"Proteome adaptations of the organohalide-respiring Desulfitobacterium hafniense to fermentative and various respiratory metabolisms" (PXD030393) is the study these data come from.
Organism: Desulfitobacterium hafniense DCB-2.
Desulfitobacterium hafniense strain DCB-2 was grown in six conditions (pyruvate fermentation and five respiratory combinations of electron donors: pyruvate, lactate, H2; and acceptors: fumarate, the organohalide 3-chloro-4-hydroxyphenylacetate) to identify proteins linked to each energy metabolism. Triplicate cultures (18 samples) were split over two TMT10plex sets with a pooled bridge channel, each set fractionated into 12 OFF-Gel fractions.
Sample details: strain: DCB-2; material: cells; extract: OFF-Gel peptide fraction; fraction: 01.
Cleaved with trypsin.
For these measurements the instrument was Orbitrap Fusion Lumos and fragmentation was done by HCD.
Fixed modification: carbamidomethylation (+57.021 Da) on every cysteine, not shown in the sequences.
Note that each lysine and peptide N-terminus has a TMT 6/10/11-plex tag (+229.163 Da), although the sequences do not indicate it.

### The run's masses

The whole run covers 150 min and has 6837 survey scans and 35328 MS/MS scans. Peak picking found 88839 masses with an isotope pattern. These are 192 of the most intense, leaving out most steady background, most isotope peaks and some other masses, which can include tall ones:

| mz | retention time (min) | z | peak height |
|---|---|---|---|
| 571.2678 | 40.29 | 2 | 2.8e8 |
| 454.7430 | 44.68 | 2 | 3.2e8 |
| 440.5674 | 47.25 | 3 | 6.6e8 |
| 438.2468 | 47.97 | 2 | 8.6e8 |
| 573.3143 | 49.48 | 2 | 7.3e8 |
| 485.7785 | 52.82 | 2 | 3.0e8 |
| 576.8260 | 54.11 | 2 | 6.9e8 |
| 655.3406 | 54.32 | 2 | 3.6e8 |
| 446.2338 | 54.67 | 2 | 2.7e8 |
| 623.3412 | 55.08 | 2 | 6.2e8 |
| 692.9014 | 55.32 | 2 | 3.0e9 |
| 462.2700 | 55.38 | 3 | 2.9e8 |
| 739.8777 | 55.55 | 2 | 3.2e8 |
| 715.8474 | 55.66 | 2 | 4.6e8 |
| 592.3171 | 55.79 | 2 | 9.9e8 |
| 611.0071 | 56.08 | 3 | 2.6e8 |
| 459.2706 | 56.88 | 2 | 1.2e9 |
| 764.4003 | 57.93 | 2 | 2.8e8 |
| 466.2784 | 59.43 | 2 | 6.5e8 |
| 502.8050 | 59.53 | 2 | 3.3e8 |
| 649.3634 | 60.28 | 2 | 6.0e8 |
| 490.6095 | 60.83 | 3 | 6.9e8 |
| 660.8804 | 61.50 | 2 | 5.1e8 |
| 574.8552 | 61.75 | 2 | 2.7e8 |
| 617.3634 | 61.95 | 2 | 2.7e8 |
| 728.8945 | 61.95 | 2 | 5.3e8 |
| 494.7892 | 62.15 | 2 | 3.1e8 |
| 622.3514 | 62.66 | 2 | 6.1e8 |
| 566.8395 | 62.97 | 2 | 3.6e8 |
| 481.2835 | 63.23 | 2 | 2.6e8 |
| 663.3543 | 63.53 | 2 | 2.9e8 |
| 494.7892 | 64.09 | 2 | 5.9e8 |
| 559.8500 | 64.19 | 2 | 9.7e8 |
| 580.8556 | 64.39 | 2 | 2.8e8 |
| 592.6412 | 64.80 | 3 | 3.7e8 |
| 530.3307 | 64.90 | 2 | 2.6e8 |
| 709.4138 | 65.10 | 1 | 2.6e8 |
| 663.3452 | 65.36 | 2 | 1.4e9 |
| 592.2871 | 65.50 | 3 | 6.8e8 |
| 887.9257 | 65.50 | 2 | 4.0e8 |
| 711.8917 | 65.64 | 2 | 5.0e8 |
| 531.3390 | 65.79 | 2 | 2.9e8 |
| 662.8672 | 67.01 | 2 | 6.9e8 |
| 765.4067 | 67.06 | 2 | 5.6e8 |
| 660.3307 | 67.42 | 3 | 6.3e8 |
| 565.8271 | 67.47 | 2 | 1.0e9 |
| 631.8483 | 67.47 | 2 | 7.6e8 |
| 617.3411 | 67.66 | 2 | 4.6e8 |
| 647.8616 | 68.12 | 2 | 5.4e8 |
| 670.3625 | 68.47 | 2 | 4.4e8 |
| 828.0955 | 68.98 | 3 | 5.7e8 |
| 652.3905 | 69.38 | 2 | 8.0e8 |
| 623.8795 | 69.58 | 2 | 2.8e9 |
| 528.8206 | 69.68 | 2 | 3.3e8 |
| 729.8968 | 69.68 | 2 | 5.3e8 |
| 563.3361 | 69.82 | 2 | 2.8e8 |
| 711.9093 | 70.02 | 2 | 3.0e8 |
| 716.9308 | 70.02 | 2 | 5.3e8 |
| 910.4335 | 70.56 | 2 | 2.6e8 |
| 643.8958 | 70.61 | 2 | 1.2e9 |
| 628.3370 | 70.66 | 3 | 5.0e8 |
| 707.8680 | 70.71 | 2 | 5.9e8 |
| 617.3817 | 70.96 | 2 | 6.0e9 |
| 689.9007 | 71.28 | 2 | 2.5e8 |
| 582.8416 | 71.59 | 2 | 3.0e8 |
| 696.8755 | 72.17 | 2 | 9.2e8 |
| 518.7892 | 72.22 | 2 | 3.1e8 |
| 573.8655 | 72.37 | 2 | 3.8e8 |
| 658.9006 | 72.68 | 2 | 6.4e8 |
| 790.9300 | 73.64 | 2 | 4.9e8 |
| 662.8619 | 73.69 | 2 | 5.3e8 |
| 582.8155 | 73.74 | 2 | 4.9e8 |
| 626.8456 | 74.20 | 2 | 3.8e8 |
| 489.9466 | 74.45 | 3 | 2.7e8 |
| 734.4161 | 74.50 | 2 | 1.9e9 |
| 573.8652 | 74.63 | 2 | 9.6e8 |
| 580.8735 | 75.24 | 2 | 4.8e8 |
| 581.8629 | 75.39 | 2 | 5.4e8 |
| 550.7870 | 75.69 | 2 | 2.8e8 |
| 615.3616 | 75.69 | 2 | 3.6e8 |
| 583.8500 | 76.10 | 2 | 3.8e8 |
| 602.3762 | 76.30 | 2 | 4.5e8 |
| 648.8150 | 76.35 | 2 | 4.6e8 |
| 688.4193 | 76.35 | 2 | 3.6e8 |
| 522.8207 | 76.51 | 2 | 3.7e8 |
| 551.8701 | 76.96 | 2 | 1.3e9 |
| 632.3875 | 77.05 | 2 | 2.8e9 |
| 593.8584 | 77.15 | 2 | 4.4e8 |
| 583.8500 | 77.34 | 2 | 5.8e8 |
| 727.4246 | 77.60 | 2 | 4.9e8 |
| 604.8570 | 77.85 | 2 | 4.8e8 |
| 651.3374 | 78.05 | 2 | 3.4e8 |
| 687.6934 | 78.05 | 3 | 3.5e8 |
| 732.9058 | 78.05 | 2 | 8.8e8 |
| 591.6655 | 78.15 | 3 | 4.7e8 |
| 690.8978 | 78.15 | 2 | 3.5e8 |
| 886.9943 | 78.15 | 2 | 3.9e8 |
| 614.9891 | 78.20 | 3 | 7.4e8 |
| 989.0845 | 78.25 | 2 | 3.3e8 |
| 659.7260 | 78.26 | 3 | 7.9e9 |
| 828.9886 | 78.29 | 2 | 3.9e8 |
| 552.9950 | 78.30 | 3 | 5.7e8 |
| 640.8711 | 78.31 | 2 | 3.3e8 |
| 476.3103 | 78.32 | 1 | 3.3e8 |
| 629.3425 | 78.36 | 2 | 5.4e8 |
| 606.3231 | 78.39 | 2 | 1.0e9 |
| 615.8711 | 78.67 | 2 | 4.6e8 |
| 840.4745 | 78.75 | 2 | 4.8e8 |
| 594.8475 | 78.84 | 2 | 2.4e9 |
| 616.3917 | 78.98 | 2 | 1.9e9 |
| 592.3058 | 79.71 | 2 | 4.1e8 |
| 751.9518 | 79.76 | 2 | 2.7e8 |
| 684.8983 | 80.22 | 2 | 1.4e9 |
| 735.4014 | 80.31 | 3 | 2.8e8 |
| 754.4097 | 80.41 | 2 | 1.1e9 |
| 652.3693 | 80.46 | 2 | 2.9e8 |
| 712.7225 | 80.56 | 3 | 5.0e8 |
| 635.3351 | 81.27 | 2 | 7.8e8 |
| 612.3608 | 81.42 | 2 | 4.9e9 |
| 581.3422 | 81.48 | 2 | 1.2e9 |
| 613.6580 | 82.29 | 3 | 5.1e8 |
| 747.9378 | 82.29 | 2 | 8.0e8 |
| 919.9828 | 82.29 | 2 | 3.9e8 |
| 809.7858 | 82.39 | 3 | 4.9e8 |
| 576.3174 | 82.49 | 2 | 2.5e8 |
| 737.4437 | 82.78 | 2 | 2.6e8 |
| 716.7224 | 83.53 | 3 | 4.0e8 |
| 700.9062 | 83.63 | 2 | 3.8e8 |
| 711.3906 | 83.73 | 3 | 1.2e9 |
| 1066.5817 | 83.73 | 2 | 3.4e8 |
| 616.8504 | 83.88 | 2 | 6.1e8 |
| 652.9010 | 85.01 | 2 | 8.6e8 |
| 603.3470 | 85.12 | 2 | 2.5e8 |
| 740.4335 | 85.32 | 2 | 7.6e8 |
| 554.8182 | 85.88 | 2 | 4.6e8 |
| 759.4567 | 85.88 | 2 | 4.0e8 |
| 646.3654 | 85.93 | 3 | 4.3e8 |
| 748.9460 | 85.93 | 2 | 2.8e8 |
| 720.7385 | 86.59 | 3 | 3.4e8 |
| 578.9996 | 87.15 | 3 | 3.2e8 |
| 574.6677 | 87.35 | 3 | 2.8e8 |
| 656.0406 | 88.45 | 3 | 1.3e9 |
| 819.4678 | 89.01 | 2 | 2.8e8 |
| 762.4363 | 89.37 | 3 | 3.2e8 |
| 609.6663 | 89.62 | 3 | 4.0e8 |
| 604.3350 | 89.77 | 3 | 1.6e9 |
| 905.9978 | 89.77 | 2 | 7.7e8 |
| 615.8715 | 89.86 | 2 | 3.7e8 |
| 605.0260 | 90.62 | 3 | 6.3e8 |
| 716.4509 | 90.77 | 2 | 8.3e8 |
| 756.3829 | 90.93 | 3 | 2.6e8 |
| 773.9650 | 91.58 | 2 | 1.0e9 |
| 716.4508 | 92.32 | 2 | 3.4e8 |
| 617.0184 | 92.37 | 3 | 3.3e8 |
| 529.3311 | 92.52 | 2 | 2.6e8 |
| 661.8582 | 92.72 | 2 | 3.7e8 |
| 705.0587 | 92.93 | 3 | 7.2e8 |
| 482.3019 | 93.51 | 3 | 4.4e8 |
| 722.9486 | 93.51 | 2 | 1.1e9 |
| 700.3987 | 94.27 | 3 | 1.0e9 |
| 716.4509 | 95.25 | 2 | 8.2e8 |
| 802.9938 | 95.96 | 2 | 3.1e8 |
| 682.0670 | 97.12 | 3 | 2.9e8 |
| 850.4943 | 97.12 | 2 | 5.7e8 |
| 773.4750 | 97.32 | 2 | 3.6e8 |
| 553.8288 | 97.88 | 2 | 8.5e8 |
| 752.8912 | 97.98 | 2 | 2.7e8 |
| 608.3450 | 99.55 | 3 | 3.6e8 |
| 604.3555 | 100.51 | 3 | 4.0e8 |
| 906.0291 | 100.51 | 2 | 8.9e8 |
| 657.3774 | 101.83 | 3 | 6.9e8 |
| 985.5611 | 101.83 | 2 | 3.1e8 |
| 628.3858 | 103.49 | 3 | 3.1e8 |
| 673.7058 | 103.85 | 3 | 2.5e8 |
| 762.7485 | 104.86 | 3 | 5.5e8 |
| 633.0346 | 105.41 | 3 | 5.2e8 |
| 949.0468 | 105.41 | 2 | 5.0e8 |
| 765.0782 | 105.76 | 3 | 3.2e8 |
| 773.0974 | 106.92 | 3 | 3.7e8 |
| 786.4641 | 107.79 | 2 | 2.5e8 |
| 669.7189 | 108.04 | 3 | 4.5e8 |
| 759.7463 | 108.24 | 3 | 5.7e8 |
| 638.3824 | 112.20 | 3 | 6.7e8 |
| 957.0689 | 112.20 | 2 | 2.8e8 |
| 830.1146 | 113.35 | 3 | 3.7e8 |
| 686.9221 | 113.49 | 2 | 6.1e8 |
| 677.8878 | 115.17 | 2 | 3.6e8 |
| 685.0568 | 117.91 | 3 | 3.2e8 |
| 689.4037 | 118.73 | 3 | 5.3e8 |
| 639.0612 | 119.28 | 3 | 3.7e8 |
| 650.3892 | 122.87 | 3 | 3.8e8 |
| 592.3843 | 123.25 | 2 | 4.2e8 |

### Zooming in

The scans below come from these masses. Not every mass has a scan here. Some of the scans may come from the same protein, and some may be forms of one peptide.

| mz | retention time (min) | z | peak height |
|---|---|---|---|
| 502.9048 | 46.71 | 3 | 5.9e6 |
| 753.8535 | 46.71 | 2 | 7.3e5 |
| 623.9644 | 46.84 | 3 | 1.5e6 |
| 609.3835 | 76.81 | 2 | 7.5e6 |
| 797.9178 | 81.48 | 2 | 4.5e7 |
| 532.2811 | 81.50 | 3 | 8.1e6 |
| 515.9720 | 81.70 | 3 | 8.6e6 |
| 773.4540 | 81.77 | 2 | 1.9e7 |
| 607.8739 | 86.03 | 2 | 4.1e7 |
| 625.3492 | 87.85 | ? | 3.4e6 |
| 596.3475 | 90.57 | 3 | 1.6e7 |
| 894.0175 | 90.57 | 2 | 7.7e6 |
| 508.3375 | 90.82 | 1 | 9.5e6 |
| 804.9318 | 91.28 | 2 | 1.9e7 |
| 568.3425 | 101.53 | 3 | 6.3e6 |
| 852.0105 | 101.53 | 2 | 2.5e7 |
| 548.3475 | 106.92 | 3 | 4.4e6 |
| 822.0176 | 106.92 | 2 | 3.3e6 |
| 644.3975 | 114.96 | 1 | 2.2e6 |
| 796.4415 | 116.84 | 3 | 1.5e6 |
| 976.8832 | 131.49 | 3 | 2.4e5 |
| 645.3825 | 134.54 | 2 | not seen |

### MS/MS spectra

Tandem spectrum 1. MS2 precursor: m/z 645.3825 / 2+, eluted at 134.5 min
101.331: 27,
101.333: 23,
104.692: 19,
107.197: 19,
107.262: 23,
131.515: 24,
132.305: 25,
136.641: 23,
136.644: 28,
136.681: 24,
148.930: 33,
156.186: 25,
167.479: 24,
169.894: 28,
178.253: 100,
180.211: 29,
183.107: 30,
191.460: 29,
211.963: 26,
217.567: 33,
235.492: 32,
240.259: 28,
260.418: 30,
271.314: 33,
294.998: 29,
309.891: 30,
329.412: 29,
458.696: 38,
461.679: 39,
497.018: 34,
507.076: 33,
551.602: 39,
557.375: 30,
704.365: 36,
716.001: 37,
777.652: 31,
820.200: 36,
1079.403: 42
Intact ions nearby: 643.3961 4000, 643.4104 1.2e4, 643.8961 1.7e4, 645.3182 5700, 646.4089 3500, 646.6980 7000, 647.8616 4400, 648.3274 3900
Candidate sequences: none found

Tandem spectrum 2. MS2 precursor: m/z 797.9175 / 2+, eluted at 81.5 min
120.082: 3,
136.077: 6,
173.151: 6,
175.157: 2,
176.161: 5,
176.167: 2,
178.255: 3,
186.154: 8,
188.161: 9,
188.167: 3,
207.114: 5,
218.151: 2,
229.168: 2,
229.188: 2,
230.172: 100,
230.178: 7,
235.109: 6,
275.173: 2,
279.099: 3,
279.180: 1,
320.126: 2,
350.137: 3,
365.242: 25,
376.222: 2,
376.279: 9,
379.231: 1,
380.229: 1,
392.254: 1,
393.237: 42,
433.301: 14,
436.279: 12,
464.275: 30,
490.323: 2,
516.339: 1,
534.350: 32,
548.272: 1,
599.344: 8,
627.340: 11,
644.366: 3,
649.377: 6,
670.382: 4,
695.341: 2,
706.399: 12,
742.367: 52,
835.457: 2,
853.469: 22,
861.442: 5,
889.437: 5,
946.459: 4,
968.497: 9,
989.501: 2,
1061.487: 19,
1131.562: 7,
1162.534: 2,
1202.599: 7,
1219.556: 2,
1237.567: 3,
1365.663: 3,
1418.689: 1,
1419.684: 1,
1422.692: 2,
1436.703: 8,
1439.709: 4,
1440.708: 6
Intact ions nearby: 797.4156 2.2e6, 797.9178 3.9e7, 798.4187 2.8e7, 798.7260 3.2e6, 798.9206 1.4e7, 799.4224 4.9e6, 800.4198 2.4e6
Candidate sequences:
* YAYDFGDTGK - secure
Protein: tryptophan synthase (Dhaf_0861, B8FX38)
Peak assignments:
376.279,y1
433.301,y2
534.350,y3
649.377,y4
706.399,y5
853.469,y6
968.497,y7
1131.562,y8
1202.599,y9
393.237,b1
464.275,b2
627.340,b3
742.367,b4
889.437,b5
946.459,b6
1061.487,b7
1162.534,b8
1219.556,b9
516.339,y3-H2O
835.457,y6-H2O
365.242,a1
436.279,a2
599.344,a3
861.442,a5
207.114,internal AY-CO
235.109,internal AY
279.099,internal YD
320.126,internal DFG
350.137,internal AYD
120.082,imm F
136.077,imm Y
230.172,cleaved tag

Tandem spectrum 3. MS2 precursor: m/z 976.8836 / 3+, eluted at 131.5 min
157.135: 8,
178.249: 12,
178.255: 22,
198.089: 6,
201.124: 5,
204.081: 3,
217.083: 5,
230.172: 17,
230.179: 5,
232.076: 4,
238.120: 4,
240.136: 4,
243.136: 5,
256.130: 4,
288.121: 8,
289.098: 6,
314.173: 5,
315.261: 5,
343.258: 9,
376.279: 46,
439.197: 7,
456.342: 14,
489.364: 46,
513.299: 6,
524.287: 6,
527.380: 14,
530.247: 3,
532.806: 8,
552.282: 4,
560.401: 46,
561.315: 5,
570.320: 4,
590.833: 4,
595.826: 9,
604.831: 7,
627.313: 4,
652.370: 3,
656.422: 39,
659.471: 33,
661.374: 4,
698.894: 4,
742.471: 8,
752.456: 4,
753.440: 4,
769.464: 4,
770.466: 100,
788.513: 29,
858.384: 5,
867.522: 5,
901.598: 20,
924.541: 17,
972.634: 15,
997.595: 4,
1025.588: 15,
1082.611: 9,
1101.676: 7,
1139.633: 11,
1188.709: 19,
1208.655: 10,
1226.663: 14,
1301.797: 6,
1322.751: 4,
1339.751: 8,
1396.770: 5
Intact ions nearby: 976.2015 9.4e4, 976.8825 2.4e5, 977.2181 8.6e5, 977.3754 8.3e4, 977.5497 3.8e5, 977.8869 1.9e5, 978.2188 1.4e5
Candidate sequences:
* ILAENPGTGGSLGCAISEAIEVALK - secure
Protein: tryptophan synthase (Dhaf_0861, B8FX38)
Peak assignments:
376.279,y1
489.364,y2
560.401,y3
659.471,y4
788.513,y5
901.598,y6
972.634,y7
1101.676,y8
1188.709,y9
1301.797,y10
343.258,b1
456.342,b2
527.380,b3
656.422,b4
770.466,b5
867.522,b6
924.541,b7
1025.588,b8
1082.611,b9
1139.633,b10
1226.663,b11
1339.751,b12
1396.770,b13
752.456,b5-H2O
753.440,b5-NH3
1208.655,b11-H2O
315.261,a1
742.471,a5
997.595,a8
201.124,internal SL
204.081,internal CA-CO
217.083,internal SE
232.076,internal CA
238.120,internal PGT-H2O
243.136,internal IE
256.130,internal PGT
288.121,internal SEA
289.098,internal GCA
314.173,internal LAE
230.172,cleaved tag

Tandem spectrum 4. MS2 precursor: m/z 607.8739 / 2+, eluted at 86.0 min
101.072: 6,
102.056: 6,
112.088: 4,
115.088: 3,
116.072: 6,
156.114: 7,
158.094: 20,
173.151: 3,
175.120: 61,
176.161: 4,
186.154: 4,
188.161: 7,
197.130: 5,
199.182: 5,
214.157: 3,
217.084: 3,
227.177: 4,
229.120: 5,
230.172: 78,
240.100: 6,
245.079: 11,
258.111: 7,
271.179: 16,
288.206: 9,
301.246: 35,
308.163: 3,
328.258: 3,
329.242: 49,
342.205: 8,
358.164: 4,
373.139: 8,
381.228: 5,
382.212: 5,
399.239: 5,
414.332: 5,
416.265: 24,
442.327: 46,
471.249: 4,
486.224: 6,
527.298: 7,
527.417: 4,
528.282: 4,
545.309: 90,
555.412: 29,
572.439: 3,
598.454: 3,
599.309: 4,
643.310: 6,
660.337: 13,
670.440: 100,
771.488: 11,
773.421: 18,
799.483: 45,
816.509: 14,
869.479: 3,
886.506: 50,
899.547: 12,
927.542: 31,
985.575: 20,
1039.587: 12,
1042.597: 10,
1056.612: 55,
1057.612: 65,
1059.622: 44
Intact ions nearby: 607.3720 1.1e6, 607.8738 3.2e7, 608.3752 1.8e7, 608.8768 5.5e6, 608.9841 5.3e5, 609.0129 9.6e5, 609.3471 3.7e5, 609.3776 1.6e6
Candidate sequences:
* VLLDEQLR - secure
Protein: DNA binding domain protein, excisionase family (Dhaf_4561, B8FWR4)
Peak assignments:
175.120,y1
288.206,y2
416.265,y3
545.309,y4
660.337,y5
773.421,y6
886.506,y7
329.242,b1
442.327,b2
555.412,b3
670.440,b4
799.483,b5
927.542,b6
158.094,y1-NH3
271.179,y2-NH3
399.239,y3-NH3
527.298,y4-H2O
528.282,y4-NH3
643.310,y5-NH3
869.479,y7-NH3
301.246,a1
414.332,a2
527.417,a3
771.488,a5
899.547,a6
199.182,internal LL-CO
217.084,internal DE-CO
227.177,internal LL
229.120,internal LD
240.100,internal EQ-H2O
245.079,internal DE
258.111,internal EQ
342.205,internal LLD
358.164,internal LDE
373.139,internal DEQ
471.249,internal LLDE
486.224,internal LDEQ
101.072,imm Q
102.056,imm E
112.088,imm R-NH3
230.172,cleaved tag

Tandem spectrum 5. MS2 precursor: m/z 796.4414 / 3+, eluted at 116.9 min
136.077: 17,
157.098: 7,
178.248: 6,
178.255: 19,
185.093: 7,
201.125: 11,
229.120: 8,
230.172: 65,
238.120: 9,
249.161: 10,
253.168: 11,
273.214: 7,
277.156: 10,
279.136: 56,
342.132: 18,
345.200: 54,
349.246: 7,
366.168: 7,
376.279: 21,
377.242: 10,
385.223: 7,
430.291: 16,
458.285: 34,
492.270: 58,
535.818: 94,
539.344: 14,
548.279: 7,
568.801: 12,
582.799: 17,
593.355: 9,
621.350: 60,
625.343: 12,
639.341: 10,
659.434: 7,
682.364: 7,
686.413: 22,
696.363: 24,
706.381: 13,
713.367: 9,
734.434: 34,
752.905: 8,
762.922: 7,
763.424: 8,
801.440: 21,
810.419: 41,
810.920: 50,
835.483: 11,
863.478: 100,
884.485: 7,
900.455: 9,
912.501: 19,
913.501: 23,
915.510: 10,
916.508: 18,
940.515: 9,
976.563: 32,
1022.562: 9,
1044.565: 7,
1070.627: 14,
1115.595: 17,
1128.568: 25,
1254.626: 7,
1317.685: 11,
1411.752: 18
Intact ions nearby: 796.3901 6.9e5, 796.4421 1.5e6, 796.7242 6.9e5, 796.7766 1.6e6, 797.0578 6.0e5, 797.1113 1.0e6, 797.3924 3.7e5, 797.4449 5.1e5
Candidate sequences:
* DLYIEIPEDIRDFYK - secure
Protein: tryptophan synthase (Dhaf_0861, B8FX38)
Peak assignments:
376.279,y1
539.344,y2
686.413,y3
801.440,y4
1070.627,y6
535.818,y6++
1411.752,y9
706.381,y9++
762.922,y10++
345.200,b1
458.285,b2
621.350,b3
734.434,b4
863.478,b5
976.563,b6
1317.685,b9
940.515,y5-NH3
430.291,a2
593.355,a3
835.483,a5
201.125,internal DI-CO
229.120,internal DI
249.161,internal LY-CO
277.156,internal LY
342.132,internal PED
385.223,internal DIR
136.077,imm Y
230.172,cleaved tag
763.424,y10++ 13C

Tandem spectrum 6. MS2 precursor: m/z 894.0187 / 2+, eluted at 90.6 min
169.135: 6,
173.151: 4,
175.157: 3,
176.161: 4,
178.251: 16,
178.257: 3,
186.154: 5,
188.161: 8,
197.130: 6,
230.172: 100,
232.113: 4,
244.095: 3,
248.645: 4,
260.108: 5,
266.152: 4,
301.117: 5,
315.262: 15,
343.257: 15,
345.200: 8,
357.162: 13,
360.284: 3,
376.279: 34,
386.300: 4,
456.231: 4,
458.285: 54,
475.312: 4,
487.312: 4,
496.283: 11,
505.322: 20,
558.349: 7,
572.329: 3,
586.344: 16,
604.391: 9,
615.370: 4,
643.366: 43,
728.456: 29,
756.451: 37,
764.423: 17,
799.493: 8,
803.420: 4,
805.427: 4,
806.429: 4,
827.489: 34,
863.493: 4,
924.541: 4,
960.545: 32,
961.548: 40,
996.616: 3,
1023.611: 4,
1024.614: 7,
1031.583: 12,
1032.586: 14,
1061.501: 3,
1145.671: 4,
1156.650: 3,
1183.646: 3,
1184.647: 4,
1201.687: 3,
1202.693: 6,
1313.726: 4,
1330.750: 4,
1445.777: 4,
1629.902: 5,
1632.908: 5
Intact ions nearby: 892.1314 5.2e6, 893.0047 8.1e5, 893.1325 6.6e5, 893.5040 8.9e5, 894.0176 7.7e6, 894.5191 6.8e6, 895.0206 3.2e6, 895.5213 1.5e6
Candidate sequences:
* LDQGLAPVCVEK - secure
Protein: 4Fe-4S ferredoxin iron-sulfur binding domain protein (Dhaf_0259, B8G0Q8)
Peak assignments:
376.279,y1
505.322,y2
604.391,y3
764.423,y4
863.493,y5
960.545,y6
1031.583,y7
1201.687,y9
343.257,b1
458.285,b2
586.344,b3
643.366,b4
756.451,b5
827.489,b6
924.541,b7
1023.611,b8
1183.646,b9
487.312,y2-H2O
315.262,a1
558.349,a3
615.370,a4
728.456,a5
799.493,a6
169.135,internal PV-CO
197.130,internal PV
232.113,internal VC-CO
244.095,internal DQ
260.108,internal VC
301.117,internal DQG
357.162,internal PVC
456.231,internal PVCV
230.172,cleaved tag
1032.586,y7 13C

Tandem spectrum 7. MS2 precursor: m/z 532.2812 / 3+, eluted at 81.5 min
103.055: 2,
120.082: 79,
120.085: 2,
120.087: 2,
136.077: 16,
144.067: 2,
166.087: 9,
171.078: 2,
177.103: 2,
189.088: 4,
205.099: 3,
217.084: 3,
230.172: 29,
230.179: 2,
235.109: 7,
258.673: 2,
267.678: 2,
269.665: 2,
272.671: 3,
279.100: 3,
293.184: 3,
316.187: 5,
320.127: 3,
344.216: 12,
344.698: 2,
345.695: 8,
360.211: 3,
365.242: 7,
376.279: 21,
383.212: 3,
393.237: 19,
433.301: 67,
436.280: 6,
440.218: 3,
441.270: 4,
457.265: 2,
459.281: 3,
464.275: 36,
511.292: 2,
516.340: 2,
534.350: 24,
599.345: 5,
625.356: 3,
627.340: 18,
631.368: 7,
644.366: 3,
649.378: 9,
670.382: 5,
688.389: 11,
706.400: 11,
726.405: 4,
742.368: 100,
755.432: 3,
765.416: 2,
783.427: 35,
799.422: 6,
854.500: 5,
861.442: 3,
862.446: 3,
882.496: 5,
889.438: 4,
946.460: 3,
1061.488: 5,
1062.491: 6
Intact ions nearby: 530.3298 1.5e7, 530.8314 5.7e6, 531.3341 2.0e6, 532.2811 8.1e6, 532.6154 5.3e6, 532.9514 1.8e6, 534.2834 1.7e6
The same neutral mass as scan 2, in a different charge state and at about the same time. Shared peaks include scan 2's b5, b6, b7, y1, y2, y3, y4 and y5.
Candidate sequences:
* YAYDFGDTGK - secure
Protein: tryptophan synthase (Dhaf_0861, B8FX38)
Peak assignments:
376.279,y1
433.301,y2
534.350,y3
267.678,y3++
649.378,y4
706.400,y5
393.237,b1
464.275,b2
627.340,b3
742.368,b4
889.438,b5
946.460,b6
1061.488,b7
516.340,y3-H2O
258.673,y3-H2O++
631.368,y4-H2O
316.187,y4-H2O++
688.389,y5-H2O
344.698,y5-H2O++
365.242,a1
436.280,a2
599.345,a3
861.442,a5
177.103,internal FG-CO
189.088,internal DT-CO
205.099,internal FG
217.084,internal DT
235.109,internal AY
279.100,internal YD
320.127,internal DFG
120.082,imm F
136.077,imm Y
230.172,cleaved tag
862.446,a5 13C
1062.491,b7 13C

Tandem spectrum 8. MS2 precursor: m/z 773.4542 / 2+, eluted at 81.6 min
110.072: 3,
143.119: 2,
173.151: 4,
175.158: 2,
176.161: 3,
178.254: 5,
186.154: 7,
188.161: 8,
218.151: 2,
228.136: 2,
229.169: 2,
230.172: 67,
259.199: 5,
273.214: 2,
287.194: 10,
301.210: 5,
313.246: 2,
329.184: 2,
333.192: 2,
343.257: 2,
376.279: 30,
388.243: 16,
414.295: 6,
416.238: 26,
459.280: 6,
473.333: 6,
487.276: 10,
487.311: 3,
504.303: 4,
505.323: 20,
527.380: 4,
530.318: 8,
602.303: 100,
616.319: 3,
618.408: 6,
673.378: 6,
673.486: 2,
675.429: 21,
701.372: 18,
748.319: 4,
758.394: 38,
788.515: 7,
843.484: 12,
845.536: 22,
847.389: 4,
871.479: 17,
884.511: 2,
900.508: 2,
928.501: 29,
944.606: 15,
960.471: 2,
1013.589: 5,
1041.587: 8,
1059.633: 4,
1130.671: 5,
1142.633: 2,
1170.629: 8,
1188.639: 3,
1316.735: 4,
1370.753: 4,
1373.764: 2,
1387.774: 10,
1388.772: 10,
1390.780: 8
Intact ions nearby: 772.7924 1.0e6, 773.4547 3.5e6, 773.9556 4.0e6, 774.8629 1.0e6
Candidate sequences:
* GEADVGLGIEK - secure
Protein: DNA binding domain protein, excisionase family (Dhaf_4561, B8FWR4)
Peak assignments:
376.279,y1
505.323,y2
618.408,y3
675.429,y4
788.515,y5
845.536,y6
944.606,y7
1059.633,y8
530.318,y8++
1130.671,y9
287.194,b1
416.238,b2
487.276,b3
602.303,b4
701.372,b5
758.394,b6
871.479,b7
928.501,b8
1041.587,b9
1170.629,b10
487.311,y2-H2O
259.199,a1
388.243,a2
459.280,a3
673.378,a5
843.484,a7
900.508,a8
1013.589,a9
1142.633,a10
228.136,internal GLG
230.172,cleaved tag

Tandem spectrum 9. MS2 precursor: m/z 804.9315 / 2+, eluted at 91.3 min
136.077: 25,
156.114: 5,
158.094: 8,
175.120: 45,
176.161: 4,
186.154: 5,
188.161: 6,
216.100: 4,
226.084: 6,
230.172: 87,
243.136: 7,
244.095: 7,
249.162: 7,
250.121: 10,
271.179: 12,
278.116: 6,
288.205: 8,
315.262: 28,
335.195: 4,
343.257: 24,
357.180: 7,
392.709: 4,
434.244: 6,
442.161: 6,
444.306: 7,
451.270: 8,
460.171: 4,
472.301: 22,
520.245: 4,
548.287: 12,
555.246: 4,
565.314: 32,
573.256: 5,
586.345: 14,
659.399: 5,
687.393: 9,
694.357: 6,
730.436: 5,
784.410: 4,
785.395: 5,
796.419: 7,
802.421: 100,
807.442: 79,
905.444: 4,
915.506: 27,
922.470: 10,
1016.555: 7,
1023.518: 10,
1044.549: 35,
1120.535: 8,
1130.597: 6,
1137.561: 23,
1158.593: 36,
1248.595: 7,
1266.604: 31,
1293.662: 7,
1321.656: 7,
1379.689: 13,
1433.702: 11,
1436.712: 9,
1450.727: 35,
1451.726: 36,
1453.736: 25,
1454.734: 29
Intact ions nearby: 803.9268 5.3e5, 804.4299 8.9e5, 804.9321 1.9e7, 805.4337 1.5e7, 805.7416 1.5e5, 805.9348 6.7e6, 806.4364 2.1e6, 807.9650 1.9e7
Candidate sequences:
* IENTDLENYIR - secure
Protein: DNA binding domain protein, excisionase family (Dhaf_4561, B8FWR4)
Peak assignments:
175.120,y1
288.205,y2
451.270,y3
565.314,y4
694.357,y5
807.442,y6
922.470,y7
1023.518,y8
1137.561,y9
1266.604,y10
343.257,b1
472.301,b2
586.345,b3
687.393,b4
802.421,b5
915.506,b6
1044.549,b7
1158.593,b8
1321.656,b9
158.094,y1-NH3
271.179,y2-NH3
434.244,y3-NH3
548.287,y4-NH3
905.444,y7-NH3
1120.535,y9-NH3
1248.595,y10-H2O
784.410,b5-H2O
785.395,b5-NH3
315.262,a1
444.306,a2
659.399,a4
1016.555,a7
1130.597,a8
1293.662,a9
796.419,p-NH3++
216.100,internal NT
226.084,internal EN-H2O
243.136,internal LE
244.095,internal EN
250.121,internal NY-CO
278.116,internal NY
357.180,internal LEN
460.171,internal ENTD
520.245,internal LENY
136.077,imm Y
230.172,cleaved tag

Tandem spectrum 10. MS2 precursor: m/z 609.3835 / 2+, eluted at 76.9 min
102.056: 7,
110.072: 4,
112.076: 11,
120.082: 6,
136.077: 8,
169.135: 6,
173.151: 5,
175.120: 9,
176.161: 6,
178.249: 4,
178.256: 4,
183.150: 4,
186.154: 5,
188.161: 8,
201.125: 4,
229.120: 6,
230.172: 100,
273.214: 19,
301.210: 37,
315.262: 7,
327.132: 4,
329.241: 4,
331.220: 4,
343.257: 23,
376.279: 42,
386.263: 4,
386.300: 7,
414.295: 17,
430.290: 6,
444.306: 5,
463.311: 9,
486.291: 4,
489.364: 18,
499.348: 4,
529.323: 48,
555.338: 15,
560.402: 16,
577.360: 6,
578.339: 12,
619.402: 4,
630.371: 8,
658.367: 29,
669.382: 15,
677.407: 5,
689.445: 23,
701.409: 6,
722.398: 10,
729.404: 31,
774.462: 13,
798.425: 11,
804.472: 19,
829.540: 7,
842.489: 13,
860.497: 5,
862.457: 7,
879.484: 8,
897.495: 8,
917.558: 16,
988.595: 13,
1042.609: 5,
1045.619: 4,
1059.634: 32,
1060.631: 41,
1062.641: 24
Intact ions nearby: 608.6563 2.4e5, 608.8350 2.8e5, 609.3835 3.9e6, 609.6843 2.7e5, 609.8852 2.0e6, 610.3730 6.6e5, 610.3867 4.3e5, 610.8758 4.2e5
Candidate sequences:
* AIDEALK - secure
Protein: tryptophan synthase (Dhaf_0861, B8FX38)
Peak assignments:
376.279,y1
489.364,y2
560.402,y3
689.445,y4
804.472,y5
917.558,y6
301.210,b1
414.295,b2
529.323,b3
658.367,b4
729.404,b5
842.489,b6
273.214,a1
386.300,a2
630.371,a4
701.409,a5
102.056,imm E
230.172,cleaved tag

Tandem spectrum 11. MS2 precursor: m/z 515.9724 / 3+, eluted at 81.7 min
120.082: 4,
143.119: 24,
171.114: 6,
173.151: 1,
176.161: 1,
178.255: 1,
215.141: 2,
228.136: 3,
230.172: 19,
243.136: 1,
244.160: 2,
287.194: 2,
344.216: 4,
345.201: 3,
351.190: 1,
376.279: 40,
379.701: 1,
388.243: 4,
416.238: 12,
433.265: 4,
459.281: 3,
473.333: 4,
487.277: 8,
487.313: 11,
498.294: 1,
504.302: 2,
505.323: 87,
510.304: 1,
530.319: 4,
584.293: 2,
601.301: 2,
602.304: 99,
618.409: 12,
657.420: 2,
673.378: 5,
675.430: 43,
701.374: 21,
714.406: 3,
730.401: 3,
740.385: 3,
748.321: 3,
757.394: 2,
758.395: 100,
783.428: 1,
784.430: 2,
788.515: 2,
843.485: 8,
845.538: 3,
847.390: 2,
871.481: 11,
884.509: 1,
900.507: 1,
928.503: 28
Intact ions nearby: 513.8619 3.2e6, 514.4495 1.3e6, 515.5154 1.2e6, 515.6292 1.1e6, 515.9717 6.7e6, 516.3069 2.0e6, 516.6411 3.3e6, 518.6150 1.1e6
Same neutral mass as scan 8, at another charge and at about the same time. The peaks in common include that scan's b8, y1, y2, y3, y4, y5, y6 and y8++.
Candidate sequences:
* GEADVGLGIEK - secure
Protein: DNA binding domain protein, excisionase family (Dhaf_4561, B8FWR4)
Peak assignments:
376.279,y1
505.323,y2
618.409,y3
675.430,y4
788.515,y5
845.538,y6
530.319,y8++
287.194,b1
416.238,b2
487.277,b3
602.304,b4
701.374,b5
758.395,b6
871.481,b7
928.503,b8
487.313,y2-H2O
244.160,y2-H2O++
657.420,y4-H2O
584.293,b4-H2O
740.385,b6-H2O
388.243,a2
459.281,a3
673.378,a5
730.401,a6
843.485,a7
900.507,a8
143.119,internal GL-CO
171.114,internal GL
215.141,internal IE-CO
228.136,internal GLG
243.136,internal IE
230.172,cleaved tag

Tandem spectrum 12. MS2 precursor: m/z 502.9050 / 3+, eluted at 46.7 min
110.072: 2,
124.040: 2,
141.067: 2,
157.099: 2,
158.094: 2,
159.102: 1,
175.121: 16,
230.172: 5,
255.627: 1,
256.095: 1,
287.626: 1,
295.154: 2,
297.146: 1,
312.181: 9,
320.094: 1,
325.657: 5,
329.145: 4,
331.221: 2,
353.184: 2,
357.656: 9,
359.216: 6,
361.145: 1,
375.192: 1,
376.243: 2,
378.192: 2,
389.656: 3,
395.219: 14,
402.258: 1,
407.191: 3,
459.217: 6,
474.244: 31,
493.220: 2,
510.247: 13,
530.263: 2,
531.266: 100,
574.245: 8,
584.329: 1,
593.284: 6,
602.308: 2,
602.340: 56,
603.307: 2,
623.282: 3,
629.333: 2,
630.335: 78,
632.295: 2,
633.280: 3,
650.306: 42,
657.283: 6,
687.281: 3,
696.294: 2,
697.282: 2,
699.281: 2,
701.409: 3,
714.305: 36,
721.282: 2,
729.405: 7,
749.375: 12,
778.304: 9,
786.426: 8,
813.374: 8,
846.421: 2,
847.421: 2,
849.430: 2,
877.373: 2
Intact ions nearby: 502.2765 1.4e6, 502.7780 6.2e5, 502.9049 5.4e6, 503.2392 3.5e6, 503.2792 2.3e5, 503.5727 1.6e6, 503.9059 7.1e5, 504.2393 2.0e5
Candidate sequences:
* EDGVVGM[Oxidation]DM[Oxidation]HR - secure
Protein: 4Fe-4S ferredoxin iron-sulfur binding domain protein (Dhaf_0259, B8G0Q8)
Peak assignments:
175.121,y1
312.181,y2
459.217,y3
574.245,y4
287.626,y4++
721.282,y5
361.145,y5++
778.304,y6
389.656,y6++
877.373,y7
359.216,b1
474.244,b2
531.266,b3
630.335,b4
729.405,b5
786.426,b6
158.094,y1-NH3
295.154,y2-NH3
395.219,y3-CH4SO
510.247,y4-CH4SO
255.627,y4-CH4SO++
657.283,y5-CH4SO
329.145,y5-CH4SO++
714.305,y6-CH4SO
357.656,y6-CH4SO++
813.374,y7-CH4SO
331.221,a1
602.340,a4
701.409,a5
157.099,internal GV
320.094,internal GM[Oxidation]D
110.072,imm H
230.172,cleaved tag

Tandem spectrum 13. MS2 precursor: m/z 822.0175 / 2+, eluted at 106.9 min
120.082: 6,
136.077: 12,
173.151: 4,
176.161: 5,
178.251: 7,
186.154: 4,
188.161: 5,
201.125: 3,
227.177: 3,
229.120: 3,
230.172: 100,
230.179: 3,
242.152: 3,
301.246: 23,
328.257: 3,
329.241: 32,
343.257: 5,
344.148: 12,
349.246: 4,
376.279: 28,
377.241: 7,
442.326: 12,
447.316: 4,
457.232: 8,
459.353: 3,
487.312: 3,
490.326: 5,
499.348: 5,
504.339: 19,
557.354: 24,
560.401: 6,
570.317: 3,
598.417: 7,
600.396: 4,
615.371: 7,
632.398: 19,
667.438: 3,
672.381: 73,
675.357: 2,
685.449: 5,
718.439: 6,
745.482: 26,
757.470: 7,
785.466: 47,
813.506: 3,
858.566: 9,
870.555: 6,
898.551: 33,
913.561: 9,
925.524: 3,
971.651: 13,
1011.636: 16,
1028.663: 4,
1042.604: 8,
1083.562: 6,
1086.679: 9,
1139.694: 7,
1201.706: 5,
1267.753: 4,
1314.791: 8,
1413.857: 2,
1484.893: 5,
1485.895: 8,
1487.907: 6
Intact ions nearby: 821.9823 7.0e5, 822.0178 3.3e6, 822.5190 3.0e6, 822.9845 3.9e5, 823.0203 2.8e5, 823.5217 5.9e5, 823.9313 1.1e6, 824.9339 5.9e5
Candidate sequences:
* VLDDLILQQK - secure
Protein: CRISPR-associated endonuclease Cas1 (cas1, B8FSL1)
Peak assignments:
376.279,y1
504.339,y2
632.398,y3
745.482,y4
858.566,y5
971.651,y6
1086.679,y7
1201.706,y8
1314.791,y9
329.241,b1
442.326,b2
557.354,b3
672.381,b4
785.466,b5
898.551,b6
1011.636,b7
1139.694,b8
1267.753,b9
487.312,y2-NH3
615.371,y3-NH3
301.246,a1
757.470,a5
870.555,a6
813.506,p-NH3++
201.125,internal LD-CO
227.177,internal LI
229.120,internal LD
242.152,internal LQ
344.148,internal LDD
457.232,internal LDDL
230.172,cleaved tag

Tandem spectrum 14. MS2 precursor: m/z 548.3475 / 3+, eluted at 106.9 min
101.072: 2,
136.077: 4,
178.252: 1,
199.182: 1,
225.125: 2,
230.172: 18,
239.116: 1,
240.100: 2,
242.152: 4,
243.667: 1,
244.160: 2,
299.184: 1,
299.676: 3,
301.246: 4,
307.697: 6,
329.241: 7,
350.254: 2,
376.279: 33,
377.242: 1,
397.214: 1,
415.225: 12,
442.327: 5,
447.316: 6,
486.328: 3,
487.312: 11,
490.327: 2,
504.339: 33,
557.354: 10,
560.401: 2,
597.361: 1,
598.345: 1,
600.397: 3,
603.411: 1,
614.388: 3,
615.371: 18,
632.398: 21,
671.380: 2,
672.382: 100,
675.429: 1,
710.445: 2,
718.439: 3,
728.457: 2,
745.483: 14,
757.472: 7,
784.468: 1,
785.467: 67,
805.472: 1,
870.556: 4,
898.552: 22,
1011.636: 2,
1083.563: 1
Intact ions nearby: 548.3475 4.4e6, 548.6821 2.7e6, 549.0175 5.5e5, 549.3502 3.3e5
The same neutral mass as scan 13, in a different charge state and at about the same time. The peaks in common include that scan's b4, b5, b6, b7, y1, y2, y3 and y4.
Candidate sequences:
* VLDDLILQQK - secure
Protein: CRISPR-associated endonuclease Cas1 (cas1, B8FSL1)
Peak assignments:
376.279,y1
504.339,y2
632.398,y3
745.483,y4
486.328,y6++
329.241,b1
442.327,b2
557.354,b3
672.382,b4
785.467,b5
898.552,b6
1011.636,b7
487.312,y2-NH3
244.160,y2-NH3++
614.388,y3-H2O
615.371,y3-NH3
728.457,y4-NH3
301.246,a1
757.472,a5
870.556,a6
242.152,internal LQ
101.072,imm Q
230.172,cleaved tag

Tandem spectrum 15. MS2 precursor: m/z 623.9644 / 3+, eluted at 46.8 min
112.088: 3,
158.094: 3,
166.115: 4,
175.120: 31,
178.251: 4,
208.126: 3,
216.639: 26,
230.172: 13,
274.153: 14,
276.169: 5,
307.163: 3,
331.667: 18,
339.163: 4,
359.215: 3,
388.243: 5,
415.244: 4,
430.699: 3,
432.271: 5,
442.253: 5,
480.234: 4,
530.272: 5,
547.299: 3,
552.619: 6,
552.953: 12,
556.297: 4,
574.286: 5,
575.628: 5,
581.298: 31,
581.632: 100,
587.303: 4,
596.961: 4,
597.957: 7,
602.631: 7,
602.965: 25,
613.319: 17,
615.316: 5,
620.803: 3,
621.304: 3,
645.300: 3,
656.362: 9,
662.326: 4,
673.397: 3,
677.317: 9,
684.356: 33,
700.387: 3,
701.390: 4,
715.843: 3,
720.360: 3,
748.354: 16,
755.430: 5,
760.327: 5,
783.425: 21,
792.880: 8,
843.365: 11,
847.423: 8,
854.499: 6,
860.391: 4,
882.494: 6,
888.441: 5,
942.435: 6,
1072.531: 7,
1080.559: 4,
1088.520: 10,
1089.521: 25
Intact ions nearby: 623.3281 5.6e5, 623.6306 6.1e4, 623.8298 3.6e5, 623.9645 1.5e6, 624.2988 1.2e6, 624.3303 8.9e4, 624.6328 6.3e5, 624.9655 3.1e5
Candidate sequences:
* M[Oxidation]ENGAVVM[Oxidation]DDDTRR - secure
Protein: CRISPR-associated endonuclease Cas1 (cas1, B8FSL1)
Peak assignments:
175.120,y1
166.115,y2++
432.271,y3
216.639,y3++
547.299,y4
274.153,y4++
662.326,y5
331.667,y5++
677.317,b4
748.354,b5
847.423,b6
158.094,y1-NH3
415.244,y3-NH3
208.126,y3-NH3++
530.272,y4-NH3
645.300,y5-NH3
760.327,y6-NH3
860.391,y7-CH4SO
442.253,b2-CH4SO
556.297,b3-CH4SO
613.319,b4-CH4SO
684.356,b5-CH4SO
783.425,b6-CH4SO
882.494,b7-CH4SO
720.360,a5
602.631,p-CH4SO+++
112.088,imm R-NH3
230.172,cleaved tag

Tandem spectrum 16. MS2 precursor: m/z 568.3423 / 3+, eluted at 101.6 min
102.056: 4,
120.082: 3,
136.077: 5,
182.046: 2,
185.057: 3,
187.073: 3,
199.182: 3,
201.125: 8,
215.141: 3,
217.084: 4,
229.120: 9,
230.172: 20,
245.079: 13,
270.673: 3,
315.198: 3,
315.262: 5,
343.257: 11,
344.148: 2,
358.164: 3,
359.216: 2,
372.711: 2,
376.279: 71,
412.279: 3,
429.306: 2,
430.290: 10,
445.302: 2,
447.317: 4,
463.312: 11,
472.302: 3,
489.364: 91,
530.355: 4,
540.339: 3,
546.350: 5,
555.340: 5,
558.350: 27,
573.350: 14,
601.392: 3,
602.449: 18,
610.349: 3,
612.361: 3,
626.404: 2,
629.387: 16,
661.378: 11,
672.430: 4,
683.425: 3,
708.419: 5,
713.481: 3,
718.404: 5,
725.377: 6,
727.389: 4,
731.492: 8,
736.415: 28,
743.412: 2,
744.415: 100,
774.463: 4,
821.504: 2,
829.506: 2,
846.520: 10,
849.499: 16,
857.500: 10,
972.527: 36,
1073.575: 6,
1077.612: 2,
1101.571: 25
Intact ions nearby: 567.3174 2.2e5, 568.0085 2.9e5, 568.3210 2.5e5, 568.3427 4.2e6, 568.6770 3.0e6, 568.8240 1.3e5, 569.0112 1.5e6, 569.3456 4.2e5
Candidate sequences:
* LSQADIDEIIK - secure
Protein: 4Fe-4S ferredoxin iron-sulfur binding domain protein (Dhaf_0259, B8G0Q8)
Peak assignments:
376.279,y1
489.364,y2
602.449,y3
731.492,y4
846.520,y5
343.257,b1
430.290,b2
558.350,b3
629.387,b4
744.415,b5
857.500,b6
972.527,b7
1101.571,b8
713.481,y4-H2O
412.279,b2-H2O
540.339,b3-H2O
612.361,b4-NH3
727.389,b5-NH3
315.262,a1
530.355,a3
601.392,a4
829.506,a6
1073.575,a8
187.073,internal AD
201.125,internal DI-CO
217.084,internal DE-CO
229.120,internal DI
245.079,internal DE
344.148,internal DID
358.164,internal IDE
102.056,imm E
230.172,cleaved tag

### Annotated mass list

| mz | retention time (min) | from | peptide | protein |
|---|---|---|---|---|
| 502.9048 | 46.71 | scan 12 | EDGVVGM[Oxidation]DM[Oxidation]HR | 4Fe-4S ferredoxin iron-sulfur binding domain protein (B8G0Q8) |
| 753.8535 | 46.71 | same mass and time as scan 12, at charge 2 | EDGVVGM[Oxidation]DM[Oxidation]HR | 4Fe-4S ferredoxin iron-sulfur binding domain protein (B8G0Q8) |
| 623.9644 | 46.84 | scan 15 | M[Oxidation]ENGAVVM[Oxidation]DDDTRR | cas1 |
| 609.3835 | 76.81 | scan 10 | AIDEALK | tryptophan synthase (B8FX38) |
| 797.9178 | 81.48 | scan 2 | YAYDFGDTGK | tryptophan synthase (B8FX38) |
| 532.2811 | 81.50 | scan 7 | YAYDFGDTGK | tryptophan synthase (B8FX38) |
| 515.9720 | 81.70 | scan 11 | GEADVGLGIEK | DNA binding domain protein, excisionase family (B8FWR4) |
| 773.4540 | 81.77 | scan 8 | GEADVGLGIEK | DNA binding domain protein, excisionase family (B8FWR4) |
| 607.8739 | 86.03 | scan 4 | VLLDEQLR | DNA binding domain protein, excisionase family (B8FWR4) |
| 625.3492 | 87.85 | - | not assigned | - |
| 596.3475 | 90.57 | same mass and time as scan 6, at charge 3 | LDQGLAPVCVEK | 4Fe-4S ferredoxin iron-sulfur binding domain protein (B8G0Q8) |
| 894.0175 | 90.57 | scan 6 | LDQGLAPVCVEK | 4Fe-4S ferredoxin iron-sulfur binding domain protein (B8G0Q8) |
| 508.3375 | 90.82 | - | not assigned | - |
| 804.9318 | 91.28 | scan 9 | IENTDLENYIR | DNA binding domain protein, excisionase family (B8FWR4) |
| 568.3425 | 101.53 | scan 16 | LSQADIDEIIK | 4Fe-4S ferredoxin iron-sulfur binding domain protein (B8G0Q8) |
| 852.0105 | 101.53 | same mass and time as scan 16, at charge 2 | LSQADIDEIIK | 4Fe-4S ferredoxin iron-sulfur binding domain protein (B8G0Q8) |
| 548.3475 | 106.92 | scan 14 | VLDDLILQQK | cas1 |
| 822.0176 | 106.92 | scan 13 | VLDDLILQQK | cas1 |
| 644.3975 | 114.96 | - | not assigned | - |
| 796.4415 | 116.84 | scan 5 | DLYIEIPEDIRDFYK | tryptophan synthase (B8FX38) |
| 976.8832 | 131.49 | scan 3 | ILAENPGTGGSLGCAISEAIEVALK | tryptophan synthase (B8FX38) |
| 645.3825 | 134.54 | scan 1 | not assigned | - |

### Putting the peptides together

- Scans 2, 3, 5, 7 and 10: 4 peptides of tryptophan synthase (Dhaf_0861, B8FX38). These scans cover residues 64-78, 198-222, 308-317 and 395-401 of its 455 residues.
- Scans 4, 8, 9 and 11: 3 peptides of DNA binding domain protein, excisionase family (Dhaf_4561, B8FWR4). These scans cover residues 42-52, 223-230 and 259-269 of its 335 residues.
- Scans 6, 12 and 16: 3 peptides of 4Fe-4S ferredoxin iron-sulfur binding domain protein (Dhaf_0259, B8G0Q8). These scans cover residues 60-70, 142-152 and 204-215 of its 264 residues.
- Scans 13, 14 and 15: 2 peptides of CRISPR-associated endonuclease Cas1 (cas1, B8FSL1). These scans cover residues 176-185 and 277-290 of its 343 residues.